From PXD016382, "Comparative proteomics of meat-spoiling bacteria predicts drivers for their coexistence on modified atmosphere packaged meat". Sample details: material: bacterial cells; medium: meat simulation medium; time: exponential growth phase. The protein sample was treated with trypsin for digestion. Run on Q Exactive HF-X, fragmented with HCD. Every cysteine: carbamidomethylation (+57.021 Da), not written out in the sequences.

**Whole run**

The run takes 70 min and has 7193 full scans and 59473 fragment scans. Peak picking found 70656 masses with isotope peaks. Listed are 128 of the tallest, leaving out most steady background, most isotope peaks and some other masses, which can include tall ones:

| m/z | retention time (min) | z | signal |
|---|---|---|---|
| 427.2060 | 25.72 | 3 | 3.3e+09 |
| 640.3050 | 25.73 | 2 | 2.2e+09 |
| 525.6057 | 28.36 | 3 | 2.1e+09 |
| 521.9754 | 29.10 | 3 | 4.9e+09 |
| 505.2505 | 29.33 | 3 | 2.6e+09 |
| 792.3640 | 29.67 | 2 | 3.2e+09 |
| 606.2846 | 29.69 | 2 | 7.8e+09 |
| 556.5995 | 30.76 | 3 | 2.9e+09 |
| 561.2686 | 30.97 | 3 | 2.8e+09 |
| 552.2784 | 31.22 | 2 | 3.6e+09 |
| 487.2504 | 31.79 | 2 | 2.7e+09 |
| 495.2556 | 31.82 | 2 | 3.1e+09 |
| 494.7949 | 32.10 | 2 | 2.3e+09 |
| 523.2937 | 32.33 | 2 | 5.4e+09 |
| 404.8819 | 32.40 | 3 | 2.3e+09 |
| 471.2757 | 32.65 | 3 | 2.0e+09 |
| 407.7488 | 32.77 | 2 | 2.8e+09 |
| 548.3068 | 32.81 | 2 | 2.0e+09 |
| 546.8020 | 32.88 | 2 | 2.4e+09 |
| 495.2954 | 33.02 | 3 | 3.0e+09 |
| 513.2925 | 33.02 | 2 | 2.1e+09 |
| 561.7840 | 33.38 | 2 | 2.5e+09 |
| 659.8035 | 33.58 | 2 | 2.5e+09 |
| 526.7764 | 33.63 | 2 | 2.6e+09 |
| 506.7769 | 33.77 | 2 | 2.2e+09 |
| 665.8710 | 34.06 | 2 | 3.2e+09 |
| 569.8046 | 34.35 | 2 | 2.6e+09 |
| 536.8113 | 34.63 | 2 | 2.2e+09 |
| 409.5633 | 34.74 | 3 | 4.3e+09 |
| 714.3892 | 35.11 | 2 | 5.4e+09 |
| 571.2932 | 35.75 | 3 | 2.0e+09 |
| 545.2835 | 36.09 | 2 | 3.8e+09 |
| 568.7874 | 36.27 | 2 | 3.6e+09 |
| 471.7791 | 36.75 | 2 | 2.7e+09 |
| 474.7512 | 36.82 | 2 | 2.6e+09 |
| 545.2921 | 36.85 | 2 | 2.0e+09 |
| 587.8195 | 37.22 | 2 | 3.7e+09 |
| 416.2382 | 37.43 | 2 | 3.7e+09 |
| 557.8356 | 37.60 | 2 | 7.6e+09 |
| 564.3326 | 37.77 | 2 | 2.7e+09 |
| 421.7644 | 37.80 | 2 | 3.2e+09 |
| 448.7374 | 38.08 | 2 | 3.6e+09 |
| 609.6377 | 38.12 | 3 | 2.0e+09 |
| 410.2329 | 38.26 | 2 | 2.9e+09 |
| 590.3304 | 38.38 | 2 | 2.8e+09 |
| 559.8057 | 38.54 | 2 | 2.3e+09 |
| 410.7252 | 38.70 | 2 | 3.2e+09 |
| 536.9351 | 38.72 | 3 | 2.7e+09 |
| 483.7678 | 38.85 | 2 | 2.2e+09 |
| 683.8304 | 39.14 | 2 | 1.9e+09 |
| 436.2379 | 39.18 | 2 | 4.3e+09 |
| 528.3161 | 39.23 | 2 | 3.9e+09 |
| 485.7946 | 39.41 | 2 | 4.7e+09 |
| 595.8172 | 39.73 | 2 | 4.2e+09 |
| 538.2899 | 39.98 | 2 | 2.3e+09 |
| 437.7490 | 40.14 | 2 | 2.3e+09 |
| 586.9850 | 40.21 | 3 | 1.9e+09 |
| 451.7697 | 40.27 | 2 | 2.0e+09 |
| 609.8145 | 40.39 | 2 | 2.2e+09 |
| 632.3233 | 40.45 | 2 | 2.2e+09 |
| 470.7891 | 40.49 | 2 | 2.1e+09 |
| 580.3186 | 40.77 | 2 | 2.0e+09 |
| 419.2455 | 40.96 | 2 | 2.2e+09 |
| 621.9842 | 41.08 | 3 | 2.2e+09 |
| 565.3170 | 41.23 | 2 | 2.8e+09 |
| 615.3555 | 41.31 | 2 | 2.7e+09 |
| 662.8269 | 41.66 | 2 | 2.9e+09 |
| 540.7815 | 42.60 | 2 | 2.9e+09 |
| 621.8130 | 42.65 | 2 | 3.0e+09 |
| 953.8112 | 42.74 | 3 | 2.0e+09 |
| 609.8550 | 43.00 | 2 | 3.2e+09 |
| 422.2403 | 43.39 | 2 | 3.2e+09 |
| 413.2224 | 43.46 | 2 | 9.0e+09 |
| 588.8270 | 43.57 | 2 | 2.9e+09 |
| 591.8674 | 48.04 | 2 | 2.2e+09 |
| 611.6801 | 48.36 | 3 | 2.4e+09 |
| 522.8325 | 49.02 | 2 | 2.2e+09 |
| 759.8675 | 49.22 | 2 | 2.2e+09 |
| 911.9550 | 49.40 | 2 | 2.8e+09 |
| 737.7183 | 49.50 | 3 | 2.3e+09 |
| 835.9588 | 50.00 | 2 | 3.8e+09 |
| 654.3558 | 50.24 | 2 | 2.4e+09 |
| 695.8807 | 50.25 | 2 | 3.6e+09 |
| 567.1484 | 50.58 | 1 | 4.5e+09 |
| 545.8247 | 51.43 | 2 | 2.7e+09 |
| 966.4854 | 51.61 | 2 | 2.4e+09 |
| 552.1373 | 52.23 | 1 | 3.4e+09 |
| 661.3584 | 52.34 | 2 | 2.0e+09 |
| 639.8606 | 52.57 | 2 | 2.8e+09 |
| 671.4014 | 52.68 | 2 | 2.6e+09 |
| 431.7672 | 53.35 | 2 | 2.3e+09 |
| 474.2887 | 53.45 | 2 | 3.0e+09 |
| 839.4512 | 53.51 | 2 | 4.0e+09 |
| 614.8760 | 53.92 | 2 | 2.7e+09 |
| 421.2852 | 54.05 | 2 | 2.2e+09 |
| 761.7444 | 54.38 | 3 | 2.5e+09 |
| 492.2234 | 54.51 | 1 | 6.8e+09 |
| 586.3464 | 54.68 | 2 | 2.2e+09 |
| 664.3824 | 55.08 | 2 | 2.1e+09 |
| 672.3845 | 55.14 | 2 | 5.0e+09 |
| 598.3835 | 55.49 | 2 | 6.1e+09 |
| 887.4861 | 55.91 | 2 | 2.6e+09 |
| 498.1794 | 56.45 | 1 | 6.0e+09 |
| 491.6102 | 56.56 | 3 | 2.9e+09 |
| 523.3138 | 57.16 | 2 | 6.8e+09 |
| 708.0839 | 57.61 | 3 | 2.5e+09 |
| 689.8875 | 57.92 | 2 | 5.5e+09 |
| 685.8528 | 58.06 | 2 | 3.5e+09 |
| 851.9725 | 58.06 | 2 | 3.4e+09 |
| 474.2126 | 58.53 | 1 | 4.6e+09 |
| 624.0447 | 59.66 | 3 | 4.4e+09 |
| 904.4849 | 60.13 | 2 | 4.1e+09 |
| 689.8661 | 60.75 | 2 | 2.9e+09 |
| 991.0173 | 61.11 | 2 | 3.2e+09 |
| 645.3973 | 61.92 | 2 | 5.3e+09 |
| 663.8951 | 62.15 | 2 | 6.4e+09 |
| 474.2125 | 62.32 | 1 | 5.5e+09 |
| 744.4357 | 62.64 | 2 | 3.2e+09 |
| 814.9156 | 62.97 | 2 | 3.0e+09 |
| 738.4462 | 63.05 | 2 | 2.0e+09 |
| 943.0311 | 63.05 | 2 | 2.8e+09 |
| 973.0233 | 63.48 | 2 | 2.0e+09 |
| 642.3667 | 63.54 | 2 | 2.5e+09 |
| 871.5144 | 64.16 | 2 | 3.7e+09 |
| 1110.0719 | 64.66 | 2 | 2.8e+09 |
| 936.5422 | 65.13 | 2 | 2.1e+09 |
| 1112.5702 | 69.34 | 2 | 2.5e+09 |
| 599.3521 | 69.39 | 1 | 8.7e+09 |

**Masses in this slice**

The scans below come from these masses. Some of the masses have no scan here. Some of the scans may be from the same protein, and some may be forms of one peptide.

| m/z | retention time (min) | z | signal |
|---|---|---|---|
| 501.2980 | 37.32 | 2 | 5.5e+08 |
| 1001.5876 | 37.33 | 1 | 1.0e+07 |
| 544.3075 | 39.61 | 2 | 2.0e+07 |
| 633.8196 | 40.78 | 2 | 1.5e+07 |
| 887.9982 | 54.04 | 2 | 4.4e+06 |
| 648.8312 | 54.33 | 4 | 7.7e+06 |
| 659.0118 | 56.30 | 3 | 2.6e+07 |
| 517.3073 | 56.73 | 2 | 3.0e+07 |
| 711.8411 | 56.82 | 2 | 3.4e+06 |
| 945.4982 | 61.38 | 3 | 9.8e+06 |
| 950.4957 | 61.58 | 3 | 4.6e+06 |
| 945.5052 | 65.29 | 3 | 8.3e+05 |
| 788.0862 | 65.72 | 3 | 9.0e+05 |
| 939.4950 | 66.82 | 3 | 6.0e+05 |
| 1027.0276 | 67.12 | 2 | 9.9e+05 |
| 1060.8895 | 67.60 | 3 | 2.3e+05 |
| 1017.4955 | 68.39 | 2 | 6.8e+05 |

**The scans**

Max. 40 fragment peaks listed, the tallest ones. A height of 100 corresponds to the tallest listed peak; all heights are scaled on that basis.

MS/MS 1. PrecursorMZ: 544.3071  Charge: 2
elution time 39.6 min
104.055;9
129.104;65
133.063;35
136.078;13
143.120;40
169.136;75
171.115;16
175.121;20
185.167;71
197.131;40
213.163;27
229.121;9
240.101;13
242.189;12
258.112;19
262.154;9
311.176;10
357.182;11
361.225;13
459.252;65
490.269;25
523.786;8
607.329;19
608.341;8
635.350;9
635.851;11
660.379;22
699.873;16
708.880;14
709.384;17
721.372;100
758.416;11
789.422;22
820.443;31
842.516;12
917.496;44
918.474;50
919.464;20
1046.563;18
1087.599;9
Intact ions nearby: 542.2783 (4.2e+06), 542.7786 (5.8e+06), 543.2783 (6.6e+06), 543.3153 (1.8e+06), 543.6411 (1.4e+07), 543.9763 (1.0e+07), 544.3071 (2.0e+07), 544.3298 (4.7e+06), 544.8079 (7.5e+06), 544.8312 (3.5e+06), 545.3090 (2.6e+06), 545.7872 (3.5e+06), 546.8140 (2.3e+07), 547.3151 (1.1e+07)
Assignments:
mz,ion
175.121,y1
607.329,y5
721.372,y6
820.443,y7
917.496,y8
459.252,y8++
171.115,b2
143.120,a2
1087.599,prec
311.176,int(PVN)
Sequence: AVPVNGFVER, confident, 99%
Protein: GNAT family N-acetyltransferase (CKN69_04320, A0A4R9CJ47)
Probable co-eluting peptide: IVEQLKEEGIEVSR, charge 3, m/z 543.64; its peaks: b2 213.163, y2 262.154, y3 361.225, y4 490.269, y6 660.379, y7 789.422, y9 1046.563

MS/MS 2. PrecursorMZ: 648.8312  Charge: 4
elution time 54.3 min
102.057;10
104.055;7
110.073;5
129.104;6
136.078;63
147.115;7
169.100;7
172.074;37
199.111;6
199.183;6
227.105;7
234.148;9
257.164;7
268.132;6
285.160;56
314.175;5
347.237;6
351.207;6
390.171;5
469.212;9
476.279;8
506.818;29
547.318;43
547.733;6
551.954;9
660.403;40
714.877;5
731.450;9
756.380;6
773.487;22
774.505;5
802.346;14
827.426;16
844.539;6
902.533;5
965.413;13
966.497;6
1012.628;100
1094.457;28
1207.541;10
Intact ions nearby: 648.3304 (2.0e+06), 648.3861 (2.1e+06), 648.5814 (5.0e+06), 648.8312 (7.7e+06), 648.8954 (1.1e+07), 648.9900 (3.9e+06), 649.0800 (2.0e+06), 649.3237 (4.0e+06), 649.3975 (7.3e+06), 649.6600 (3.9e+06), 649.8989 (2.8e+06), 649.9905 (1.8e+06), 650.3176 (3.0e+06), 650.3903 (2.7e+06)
Assignments: nothing assigned
Sequence: no reliable match

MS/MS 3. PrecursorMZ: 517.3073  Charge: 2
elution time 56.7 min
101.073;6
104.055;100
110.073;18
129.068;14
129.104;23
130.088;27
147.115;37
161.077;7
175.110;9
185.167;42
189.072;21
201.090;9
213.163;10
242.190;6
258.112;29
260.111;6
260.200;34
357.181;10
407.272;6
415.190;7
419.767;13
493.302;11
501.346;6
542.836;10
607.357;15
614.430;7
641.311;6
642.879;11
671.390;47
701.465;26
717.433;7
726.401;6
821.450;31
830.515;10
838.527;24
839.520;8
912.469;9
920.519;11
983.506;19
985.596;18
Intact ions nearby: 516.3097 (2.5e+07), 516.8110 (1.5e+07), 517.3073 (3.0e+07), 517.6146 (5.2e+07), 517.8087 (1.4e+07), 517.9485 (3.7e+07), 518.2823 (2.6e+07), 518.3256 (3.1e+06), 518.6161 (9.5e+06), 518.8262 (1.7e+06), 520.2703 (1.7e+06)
Assignments:
mz,ion
147.115,y1
260.200,y2
407.272,y3
607.357,y5
821.450,y7
920.519,y8
213.163,b2
129.104,y1-H2O
130.088,y1-NH3
242.190,y2-H2O
185.167,a2
415.190,int(DVAE)
Sequence: IVDVAEFLK, probable, 90%; alternatively IVDVAEFIK, unlikely, 10%
The I/L forms fit the peaks equally well.
Protein: GNAT family N-acetyltransferase (CKN69_04320, A0A4R9CJ47)

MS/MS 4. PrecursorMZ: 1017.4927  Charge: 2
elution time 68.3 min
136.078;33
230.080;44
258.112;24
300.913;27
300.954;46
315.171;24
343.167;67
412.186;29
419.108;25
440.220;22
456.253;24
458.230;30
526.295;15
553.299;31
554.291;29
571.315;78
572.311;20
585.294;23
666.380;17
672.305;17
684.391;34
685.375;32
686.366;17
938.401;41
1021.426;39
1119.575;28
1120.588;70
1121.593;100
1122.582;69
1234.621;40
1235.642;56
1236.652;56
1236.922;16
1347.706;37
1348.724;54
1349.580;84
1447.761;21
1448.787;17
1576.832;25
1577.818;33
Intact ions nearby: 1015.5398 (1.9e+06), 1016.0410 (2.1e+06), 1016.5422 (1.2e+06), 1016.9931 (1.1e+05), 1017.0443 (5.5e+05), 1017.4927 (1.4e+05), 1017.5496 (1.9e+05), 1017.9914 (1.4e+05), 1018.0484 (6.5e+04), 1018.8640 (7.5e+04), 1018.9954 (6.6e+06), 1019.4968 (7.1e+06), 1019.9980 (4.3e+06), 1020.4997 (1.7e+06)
Assignments:
mz,ion
938.401,y7
1349.580,y11
458.230,b4
571.315,b5
684.391,b6
440.220,b4-H2O
553.299,b5-H2O
554.291,b5-NH3
666.380,b6-H2O
412.186,int(PQGE)
672.305,int(PQGEPY)
136.078,Imm-Y
Sequence: SLEQLIPQGEPYFSDYF as its M+1 isotope, probable, 90%
Protein: GNAT family N-acetyltransferase (CKN69_04320, A0A4R9CJ47)

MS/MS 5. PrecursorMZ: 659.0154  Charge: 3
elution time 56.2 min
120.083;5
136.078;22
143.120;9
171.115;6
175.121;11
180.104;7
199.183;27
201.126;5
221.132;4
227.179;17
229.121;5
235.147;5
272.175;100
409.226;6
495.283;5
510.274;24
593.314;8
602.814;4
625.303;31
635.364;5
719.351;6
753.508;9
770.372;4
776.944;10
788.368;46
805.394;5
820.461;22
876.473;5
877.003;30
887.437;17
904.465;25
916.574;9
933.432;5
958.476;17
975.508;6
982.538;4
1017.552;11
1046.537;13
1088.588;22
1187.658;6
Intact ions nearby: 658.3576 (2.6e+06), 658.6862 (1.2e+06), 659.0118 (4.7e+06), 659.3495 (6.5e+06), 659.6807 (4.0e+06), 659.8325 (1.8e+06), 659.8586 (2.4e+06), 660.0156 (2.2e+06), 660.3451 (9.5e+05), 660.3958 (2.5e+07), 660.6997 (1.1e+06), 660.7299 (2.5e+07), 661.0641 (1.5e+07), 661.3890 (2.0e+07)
Assignments:
mz,ion
175.121,y1
409.226,y3
510.274,y4
625.303,y5
788.368,y6
887.437,y7
958.476,y8
229.121,b2
593.314,b5
805.394,b7
904.465,b8
1017.552,b9
1088.588,b10
1187.658,b11
201.126,a2
876.473,a8
143.120,int(AV-CO)
171.115,int(AV)
120.083,Imm-F
136.078,Imm-Y
Sequence: LDINHPDVIAVYDTFSR, probable, 90%
Protein: GNAT family N-acetyltransferase (CKN69_04320, A0A4R9CJ47)

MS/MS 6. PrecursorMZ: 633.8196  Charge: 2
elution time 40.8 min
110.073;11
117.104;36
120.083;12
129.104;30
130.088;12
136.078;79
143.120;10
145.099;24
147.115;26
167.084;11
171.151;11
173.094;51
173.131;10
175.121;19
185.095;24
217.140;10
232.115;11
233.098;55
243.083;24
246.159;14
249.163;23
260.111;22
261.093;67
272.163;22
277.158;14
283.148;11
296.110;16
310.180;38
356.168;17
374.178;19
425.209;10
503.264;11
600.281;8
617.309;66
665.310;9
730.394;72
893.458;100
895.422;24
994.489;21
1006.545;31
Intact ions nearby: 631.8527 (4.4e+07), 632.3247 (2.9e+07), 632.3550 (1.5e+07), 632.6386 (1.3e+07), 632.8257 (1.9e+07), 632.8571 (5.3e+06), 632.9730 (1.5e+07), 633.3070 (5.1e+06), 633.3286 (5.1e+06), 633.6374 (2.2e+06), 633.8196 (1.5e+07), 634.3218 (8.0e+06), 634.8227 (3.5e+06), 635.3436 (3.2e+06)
Assignments:
mz,ion
175.121,y1
246.159,y2
503.264,y4
617.309,y5
730.394,y6
893.458,y7
1006.545,y8
261.093,b2
374.178,b3
600.281,y5-NH3
243.083,b2-H2O
356.168,b3-H2O
233.098,a2
249.163,int(IY-CO)
277.158,int(IY)
136.078,Imm-Y
Sequence: EMIYLNQEAR, confident, 99%
Protein: GNAT family N-acetyltransferase (CKN69_04320, A0A4R9CJ47)

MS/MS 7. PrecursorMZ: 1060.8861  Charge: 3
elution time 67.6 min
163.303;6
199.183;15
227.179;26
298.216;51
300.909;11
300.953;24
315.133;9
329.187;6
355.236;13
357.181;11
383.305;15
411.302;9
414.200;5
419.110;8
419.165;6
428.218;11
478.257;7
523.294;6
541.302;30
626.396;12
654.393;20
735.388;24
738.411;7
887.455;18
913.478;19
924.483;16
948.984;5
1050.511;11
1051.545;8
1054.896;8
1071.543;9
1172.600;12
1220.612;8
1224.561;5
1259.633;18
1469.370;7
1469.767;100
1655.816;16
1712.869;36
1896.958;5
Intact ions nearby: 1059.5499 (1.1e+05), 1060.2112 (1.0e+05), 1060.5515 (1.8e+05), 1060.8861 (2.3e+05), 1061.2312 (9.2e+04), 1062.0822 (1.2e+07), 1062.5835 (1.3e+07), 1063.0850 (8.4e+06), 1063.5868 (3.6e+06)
Assignments:
mz,ion
887.455,y7
1050.511,y8
1220.612,y10
315.133,b3
414.200,b4
Sequence: QADVLGWFDDEKLISQLAVYPCEVNIR as its M+2 isotope, possible, 60%
Protein: GNAT family N-acetyltransferase (CKN69_04320, A0A4R9CJ47), if the peptide is right

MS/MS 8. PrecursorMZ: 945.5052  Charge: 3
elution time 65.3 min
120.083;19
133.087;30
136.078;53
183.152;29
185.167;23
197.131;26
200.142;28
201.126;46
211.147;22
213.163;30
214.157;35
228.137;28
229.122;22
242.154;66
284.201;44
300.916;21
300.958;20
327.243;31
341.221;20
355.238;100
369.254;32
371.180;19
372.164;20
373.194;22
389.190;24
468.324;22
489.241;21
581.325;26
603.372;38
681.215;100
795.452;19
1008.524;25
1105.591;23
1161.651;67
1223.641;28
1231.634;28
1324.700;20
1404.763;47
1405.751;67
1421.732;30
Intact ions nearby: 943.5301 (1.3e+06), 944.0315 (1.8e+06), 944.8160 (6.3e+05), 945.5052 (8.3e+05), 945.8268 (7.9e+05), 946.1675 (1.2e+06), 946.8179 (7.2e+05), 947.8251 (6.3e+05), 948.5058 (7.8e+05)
Assignments:
mz,ion
1161.651,y11
581.325,y11++
1324.700,y12
242.154,b2
389.190,b3
371.180,b3-H2O
372.164,b3-NH3
214.157,a2
355.238,int(LAGI)
373.194,int(MLAG)
489.241,int(PIYD)
136.078,Imm-Y
Sequence: QLM(+15.99)PIYDKPMIYYPMSTLMLAGIK as its M+1 isotope, unlikely, 35%
Protein: Glucose-1-phosphate thymidylyltransferase (rfbA, A0A2R7ZXY9), if the peptide is right

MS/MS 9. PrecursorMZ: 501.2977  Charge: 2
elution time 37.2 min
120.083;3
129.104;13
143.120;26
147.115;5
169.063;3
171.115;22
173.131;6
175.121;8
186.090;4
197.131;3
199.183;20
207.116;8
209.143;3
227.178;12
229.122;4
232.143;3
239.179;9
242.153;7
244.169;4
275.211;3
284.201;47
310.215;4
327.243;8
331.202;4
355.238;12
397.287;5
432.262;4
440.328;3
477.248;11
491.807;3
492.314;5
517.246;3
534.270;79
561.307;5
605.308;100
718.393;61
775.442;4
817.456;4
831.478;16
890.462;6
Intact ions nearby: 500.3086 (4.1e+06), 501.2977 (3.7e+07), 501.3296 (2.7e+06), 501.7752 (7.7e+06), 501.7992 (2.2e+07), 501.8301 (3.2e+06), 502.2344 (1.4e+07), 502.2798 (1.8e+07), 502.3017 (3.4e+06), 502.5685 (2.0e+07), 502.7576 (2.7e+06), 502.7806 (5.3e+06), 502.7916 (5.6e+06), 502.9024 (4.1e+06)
Assignments:
mz,ion
175.121,y1
477.248,y5
534.270,y6
605.308,y7
718.393,y8
831.478,y9
171.115,b2
284.201,b3
397.287,b4
517.246,y6-NH3
143.120,a2
186.090,int(AGG)
199.183,int(II-CO)
227.178,int(II)
242.153,int(LAG)
355.238,int(ILAG)
Sequence: GIILAGGSGTR, confident, 99%
Protein: Glucose-1-phosphate thymidylyltransferase (rfbA, A0A2R7ZXY9)

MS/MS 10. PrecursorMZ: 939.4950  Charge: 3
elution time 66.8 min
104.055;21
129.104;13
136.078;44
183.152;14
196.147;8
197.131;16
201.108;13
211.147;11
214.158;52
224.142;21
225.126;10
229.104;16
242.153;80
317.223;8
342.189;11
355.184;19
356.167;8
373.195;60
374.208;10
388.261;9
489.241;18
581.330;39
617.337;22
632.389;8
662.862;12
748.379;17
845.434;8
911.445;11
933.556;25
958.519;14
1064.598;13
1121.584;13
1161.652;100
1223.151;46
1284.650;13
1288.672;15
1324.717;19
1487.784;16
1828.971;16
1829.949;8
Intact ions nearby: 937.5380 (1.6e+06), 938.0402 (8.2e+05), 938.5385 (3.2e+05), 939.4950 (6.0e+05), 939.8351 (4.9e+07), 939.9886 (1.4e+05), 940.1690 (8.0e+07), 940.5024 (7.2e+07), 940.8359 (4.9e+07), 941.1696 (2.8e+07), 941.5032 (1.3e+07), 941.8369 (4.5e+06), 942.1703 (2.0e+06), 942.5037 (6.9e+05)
Assignments:
mz,ion
317.223,y3
388.261,y4
632.389,y6
933.556,y9
1064.598,y10
1161.652,y11
581.330,y11++
1324.717,y12
662.862,y12++
1487.784,y13
1828.971,y16
1223.151,y21++
225.126,b2
129.104,y1-H2O
197.131,a2
183.152,int(PI-CO)
201.108,int(PM-CO)
211.147,int(PI)
229.104,int(PM)
242.153,int(LAG)
342.189,int(PMI)
373.195,int(MLAG)
489.241,int(PIYD)
617.337,int(PIYDK)
104.055,Imm-M
136.078,Imm-Y
Sequence: (-17.03)-QLM(+15.99)PIYDKPMIYYPMSTLMLAGIK, possible, 60%; alternatively (-17.03)-QLMPIYDKPM(+15.99)IYYPMSTLMLAGIK, unlikely, 30%
The peaks do not settle the modification site.
Protein: Glucose-1-phosphate thymidylyltransferase (rfbA, A0A2R7ZXY9)

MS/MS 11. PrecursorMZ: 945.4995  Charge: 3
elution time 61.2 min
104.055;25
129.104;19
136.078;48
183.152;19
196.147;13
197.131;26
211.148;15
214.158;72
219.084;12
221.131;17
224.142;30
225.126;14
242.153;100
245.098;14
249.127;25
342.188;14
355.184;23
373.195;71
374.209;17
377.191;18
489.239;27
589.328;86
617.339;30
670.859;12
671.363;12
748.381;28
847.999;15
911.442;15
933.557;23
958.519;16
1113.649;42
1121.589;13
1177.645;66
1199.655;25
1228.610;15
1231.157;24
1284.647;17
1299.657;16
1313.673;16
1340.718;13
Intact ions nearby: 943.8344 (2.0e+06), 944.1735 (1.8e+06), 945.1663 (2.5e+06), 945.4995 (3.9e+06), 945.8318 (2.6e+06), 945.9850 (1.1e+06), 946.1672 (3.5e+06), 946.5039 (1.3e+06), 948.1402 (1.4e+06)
Assignments:
mz,ion
933.557,y9
1177.645,y11
589.328,y11++
1340.718,y12
670.859,y12++
1231.157,y21++
242.153,b2
373.195,b3
129.104,y1-H2O
1113.649,y11-CH4SO
224.142,b2-H2O
225.126,b2-NH3
355.184,b3-H2O
1313.673,b11-NH3
214.158,a2
183.152,int(PI-CO)
211.148,int(PI)
245.098,int(PM(+15.99))
342.188,int(LMP)
489.239,int(PIYD)
617.339,int(PIYDK)
104.055,Imm-M
136.078,Imm-Y
671.363,y12++ isotope
Sequence: QLMPIYDKPMIYYPM(+15.99)STLMLAGIK as its M+1 isotope, possible, 55%
Protein: Glucose-1-phosphate thymidylyltransferase (rfbA, A0A2R7ZXY9), if the peptide is right

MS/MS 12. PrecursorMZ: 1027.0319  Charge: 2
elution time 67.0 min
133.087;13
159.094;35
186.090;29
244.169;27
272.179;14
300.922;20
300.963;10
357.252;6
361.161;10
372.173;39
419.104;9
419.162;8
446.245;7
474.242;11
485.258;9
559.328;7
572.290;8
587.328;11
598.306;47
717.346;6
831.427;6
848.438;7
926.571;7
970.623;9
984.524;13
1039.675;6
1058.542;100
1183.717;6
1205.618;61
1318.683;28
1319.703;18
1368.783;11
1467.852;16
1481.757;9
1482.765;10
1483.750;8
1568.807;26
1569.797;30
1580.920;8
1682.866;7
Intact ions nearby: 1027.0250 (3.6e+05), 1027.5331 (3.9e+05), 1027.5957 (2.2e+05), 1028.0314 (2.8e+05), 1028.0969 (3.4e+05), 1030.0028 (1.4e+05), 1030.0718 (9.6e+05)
Assignments:
mz,ion
598.306,y4
1058.542,y8
1205.618,y9
1318.683,y10
1481.757,y11
1568.807,y12
186.090,b2
372.173,b3
485.258,b4
572.290,b5
848.438,b7
717.346,b6-H2O
831.427,b7-NH3
159.094,Imm-W
1482.765,y11 isotope
1569.797,y12 isotope
Sequence: GQWISYLFPYSIPYYR, confident, 99%
Protein: GNAT family N-acetyltransferase (CKN69_04320, A0A4R9CJ47)

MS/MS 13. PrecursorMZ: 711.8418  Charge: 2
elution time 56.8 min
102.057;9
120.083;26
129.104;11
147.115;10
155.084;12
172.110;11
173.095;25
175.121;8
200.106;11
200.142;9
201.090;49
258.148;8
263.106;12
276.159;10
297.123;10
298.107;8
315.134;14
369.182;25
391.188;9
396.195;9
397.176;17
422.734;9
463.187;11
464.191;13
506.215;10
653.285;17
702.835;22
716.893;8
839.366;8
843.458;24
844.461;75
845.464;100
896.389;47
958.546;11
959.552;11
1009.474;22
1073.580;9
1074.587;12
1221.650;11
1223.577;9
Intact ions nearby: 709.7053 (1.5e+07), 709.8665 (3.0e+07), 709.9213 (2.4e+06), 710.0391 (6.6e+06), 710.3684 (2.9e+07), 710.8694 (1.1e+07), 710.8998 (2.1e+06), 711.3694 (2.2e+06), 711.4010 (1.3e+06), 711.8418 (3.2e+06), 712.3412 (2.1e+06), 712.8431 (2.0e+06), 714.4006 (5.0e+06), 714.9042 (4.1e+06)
Assignments:
mz,ion
147.115,y1
276.159,y2
391.188,y3
506.215,y4
653.285,y5
839.366,y6
896.389,y7
1009.474,y8
1223.577,y10
200.106,b2
315.134,b3
129.104,y1-H2O
258.148,y2-H2O
297.123,b3-H2O
298.107,b3-NH3
396.195,b4-H2O
397.176,b4-NH3
172.110,a2
702.835,prec-H2O++
102.057,Imm-E
120.083,Imm-F
Sequence: QADVLGWFDDEK, confident, 99%
Protein: GNAT family N-acetyltransferase (CKN69_04320, A0A4R9CJ47)

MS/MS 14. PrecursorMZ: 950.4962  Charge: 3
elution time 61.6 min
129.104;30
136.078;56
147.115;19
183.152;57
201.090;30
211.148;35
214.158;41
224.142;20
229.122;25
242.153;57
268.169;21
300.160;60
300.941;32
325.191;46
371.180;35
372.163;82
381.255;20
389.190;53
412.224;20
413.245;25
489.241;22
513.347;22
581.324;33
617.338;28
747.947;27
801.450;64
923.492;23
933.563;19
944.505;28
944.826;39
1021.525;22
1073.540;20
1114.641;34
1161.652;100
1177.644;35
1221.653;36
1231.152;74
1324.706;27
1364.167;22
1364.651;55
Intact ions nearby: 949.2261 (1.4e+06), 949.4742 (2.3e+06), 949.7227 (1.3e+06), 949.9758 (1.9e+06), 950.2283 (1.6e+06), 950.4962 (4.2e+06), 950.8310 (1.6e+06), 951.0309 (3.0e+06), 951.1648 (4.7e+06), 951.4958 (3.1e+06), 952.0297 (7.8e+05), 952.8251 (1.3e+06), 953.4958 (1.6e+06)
Assignments:
mz,ion
147.115,y1
933.563,y9
1161.652,y11
581.324,y11++
1324.706,y12
1231.152,y21++
242.153,b2
389.190,b3
129.104,y1-H2O
224.142,b2-H2O
325.191,b3-CH4SO
371.180,b3-H2O
372.163,b3-NH3
214.158,a2
944.826,prec-NH3+++
183.152,int(PI-CO)
211.148,int(PI)
489.241,int(PIYD)
617.338,int(PIYDK)
136.078,Imm-Y
Sequence: QLM(+15.99)PIYDKPM(+15.99)IYYPMSTLMLAGIK, possible, 55%
Protein: Glucose-1-phosphate thymidylyltransferase (rfbA, A0A2R7ZXY9), if the peptide is right

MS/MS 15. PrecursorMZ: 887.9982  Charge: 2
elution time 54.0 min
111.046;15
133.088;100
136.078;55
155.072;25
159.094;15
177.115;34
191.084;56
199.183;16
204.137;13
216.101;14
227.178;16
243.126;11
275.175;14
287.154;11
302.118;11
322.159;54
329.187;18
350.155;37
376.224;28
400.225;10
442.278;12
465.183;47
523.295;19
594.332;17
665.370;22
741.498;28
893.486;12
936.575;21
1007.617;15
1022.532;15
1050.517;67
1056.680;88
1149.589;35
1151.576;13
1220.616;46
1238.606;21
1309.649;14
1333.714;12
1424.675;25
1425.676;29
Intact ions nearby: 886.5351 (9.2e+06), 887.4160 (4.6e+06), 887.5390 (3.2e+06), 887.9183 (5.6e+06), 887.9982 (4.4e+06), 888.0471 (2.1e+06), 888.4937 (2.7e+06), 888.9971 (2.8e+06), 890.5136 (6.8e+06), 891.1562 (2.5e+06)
Assignments:
mz,ion
1050.517,y8
1149.589,y9
1220.616,y10
1333.714,y11
227.178,b2
199.183,a2
329.187,int(ISQ)
400.225,int(SQLA)
136.078,Imm-Y
Sequence: LISQLAVYPCEVNIR, probable, 90%
Protein: GNAT family N-acetyltransferase (CKN69_04320, A0A4R9CJ47)

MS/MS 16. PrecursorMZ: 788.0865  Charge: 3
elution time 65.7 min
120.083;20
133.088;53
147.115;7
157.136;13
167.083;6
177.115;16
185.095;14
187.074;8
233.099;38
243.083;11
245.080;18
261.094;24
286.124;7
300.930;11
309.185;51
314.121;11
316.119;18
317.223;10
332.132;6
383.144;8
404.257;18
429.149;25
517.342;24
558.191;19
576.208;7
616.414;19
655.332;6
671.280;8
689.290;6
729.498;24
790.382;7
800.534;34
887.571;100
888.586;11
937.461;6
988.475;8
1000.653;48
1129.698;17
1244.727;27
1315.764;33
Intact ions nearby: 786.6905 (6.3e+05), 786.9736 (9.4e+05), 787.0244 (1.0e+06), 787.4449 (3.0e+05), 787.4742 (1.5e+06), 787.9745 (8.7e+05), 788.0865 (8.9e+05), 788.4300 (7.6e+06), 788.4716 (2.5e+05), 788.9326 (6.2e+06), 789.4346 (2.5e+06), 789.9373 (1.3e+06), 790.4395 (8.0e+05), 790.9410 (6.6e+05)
Assignments: nothing assigned
Sequence: unassigned

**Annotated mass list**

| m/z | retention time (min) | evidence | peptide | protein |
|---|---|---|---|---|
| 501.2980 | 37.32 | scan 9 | GIILAGGSGTR | rfbA |
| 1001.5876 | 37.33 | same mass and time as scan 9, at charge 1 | GIILAGGSGTR | rfbA |
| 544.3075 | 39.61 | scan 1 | AVPVNGFVER | GNAT family N-acetyltransferase (A0A4R9CJ47) |
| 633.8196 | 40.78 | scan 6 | EMIYLNQEAR | GNAT family N-acetyltransferase (A0A4R9CJ47) |
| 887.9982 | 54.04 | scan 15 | LISQLAVYPCEVNIR | GNAT family N-acetyltransferase (A0A4R9CJ47) |
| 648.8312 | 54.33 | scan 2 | unknown | - |
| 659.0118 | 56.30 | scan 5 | LDINHPDVIAVYDTFSR | GNAT family N-acetyltransferase (A0A4R9CJ47) |
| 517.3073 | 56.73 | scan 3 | IVDVAEFLK | GNAT family N-acetyltransferase (A0A4R9CJ47) |
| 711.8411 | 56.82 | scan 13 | QADVLGWFDDEK | GNAT family N-acetyltransferase (A0A4R9CJ47) |
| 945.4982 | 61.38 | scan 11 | QLMPIYDKPMIYYPM(+15.99)STLMLAGIK as its M+1 isotope (uncertain) | rfbA, if the peptide is right |
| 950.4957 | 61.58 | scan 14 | QLM(+15.99)PIYDKPM(+15.99)IYYPMSTLMLAGIK (uncertain) | rfbA, if the peptide is right |
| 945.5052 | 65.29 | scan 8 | QLM(+15.99)PIYDKPMIYYPMSTLMLAGIK as its M+1 isotope (only a guess) | rfbA, if the peptide is right |
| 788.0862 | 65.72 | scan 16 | unknown | - |
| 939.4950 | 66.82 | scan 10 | (-17.03)-QLM(+15.99)PIYDKPMIYYPMSTLMLAGIK (site uncertain) | rfbA |
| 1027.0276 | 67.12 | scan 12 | GQWISYLFPYSIPYYR | GNAT family N-acetyltransferase (A0A4R9CJ47) |
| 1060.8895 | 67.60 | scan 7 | QADVLGWFDDEKLISQLAVYPCEVNIR as its M+2 isotope (uncertain) | GNAT family N-acetyltransferase (A0A4R9CJ47), if the peptide is right |
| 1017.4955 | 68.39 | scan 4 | SLEQLIPQGEPYFSDYF as its M+1 isotope | GNAT family N-acetyltransferase (A0A4R9CJ47) |

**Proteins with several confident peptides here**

- Scans 1, 3, 4, 5, 6, 12, 13 and 15: 8 peptides of GNAT family N-acetyltransferase (CKN69_04320, A0A4R9CJ47). These scans cover residues 58-84, 123-138, 161-187, 241-250, 298-306 and 390-406 of its 406 residues. Scan 7 may belong here too.
- Scans 9 and 10: 2 peptides of Glucose-1-phosphate thymidylyltransferase (rfbA, A0A2R7ZXY9). These scans cover residues 3-13 and 24-47 of its 290 residues. Scans 8, 11 and 14 may belong here too.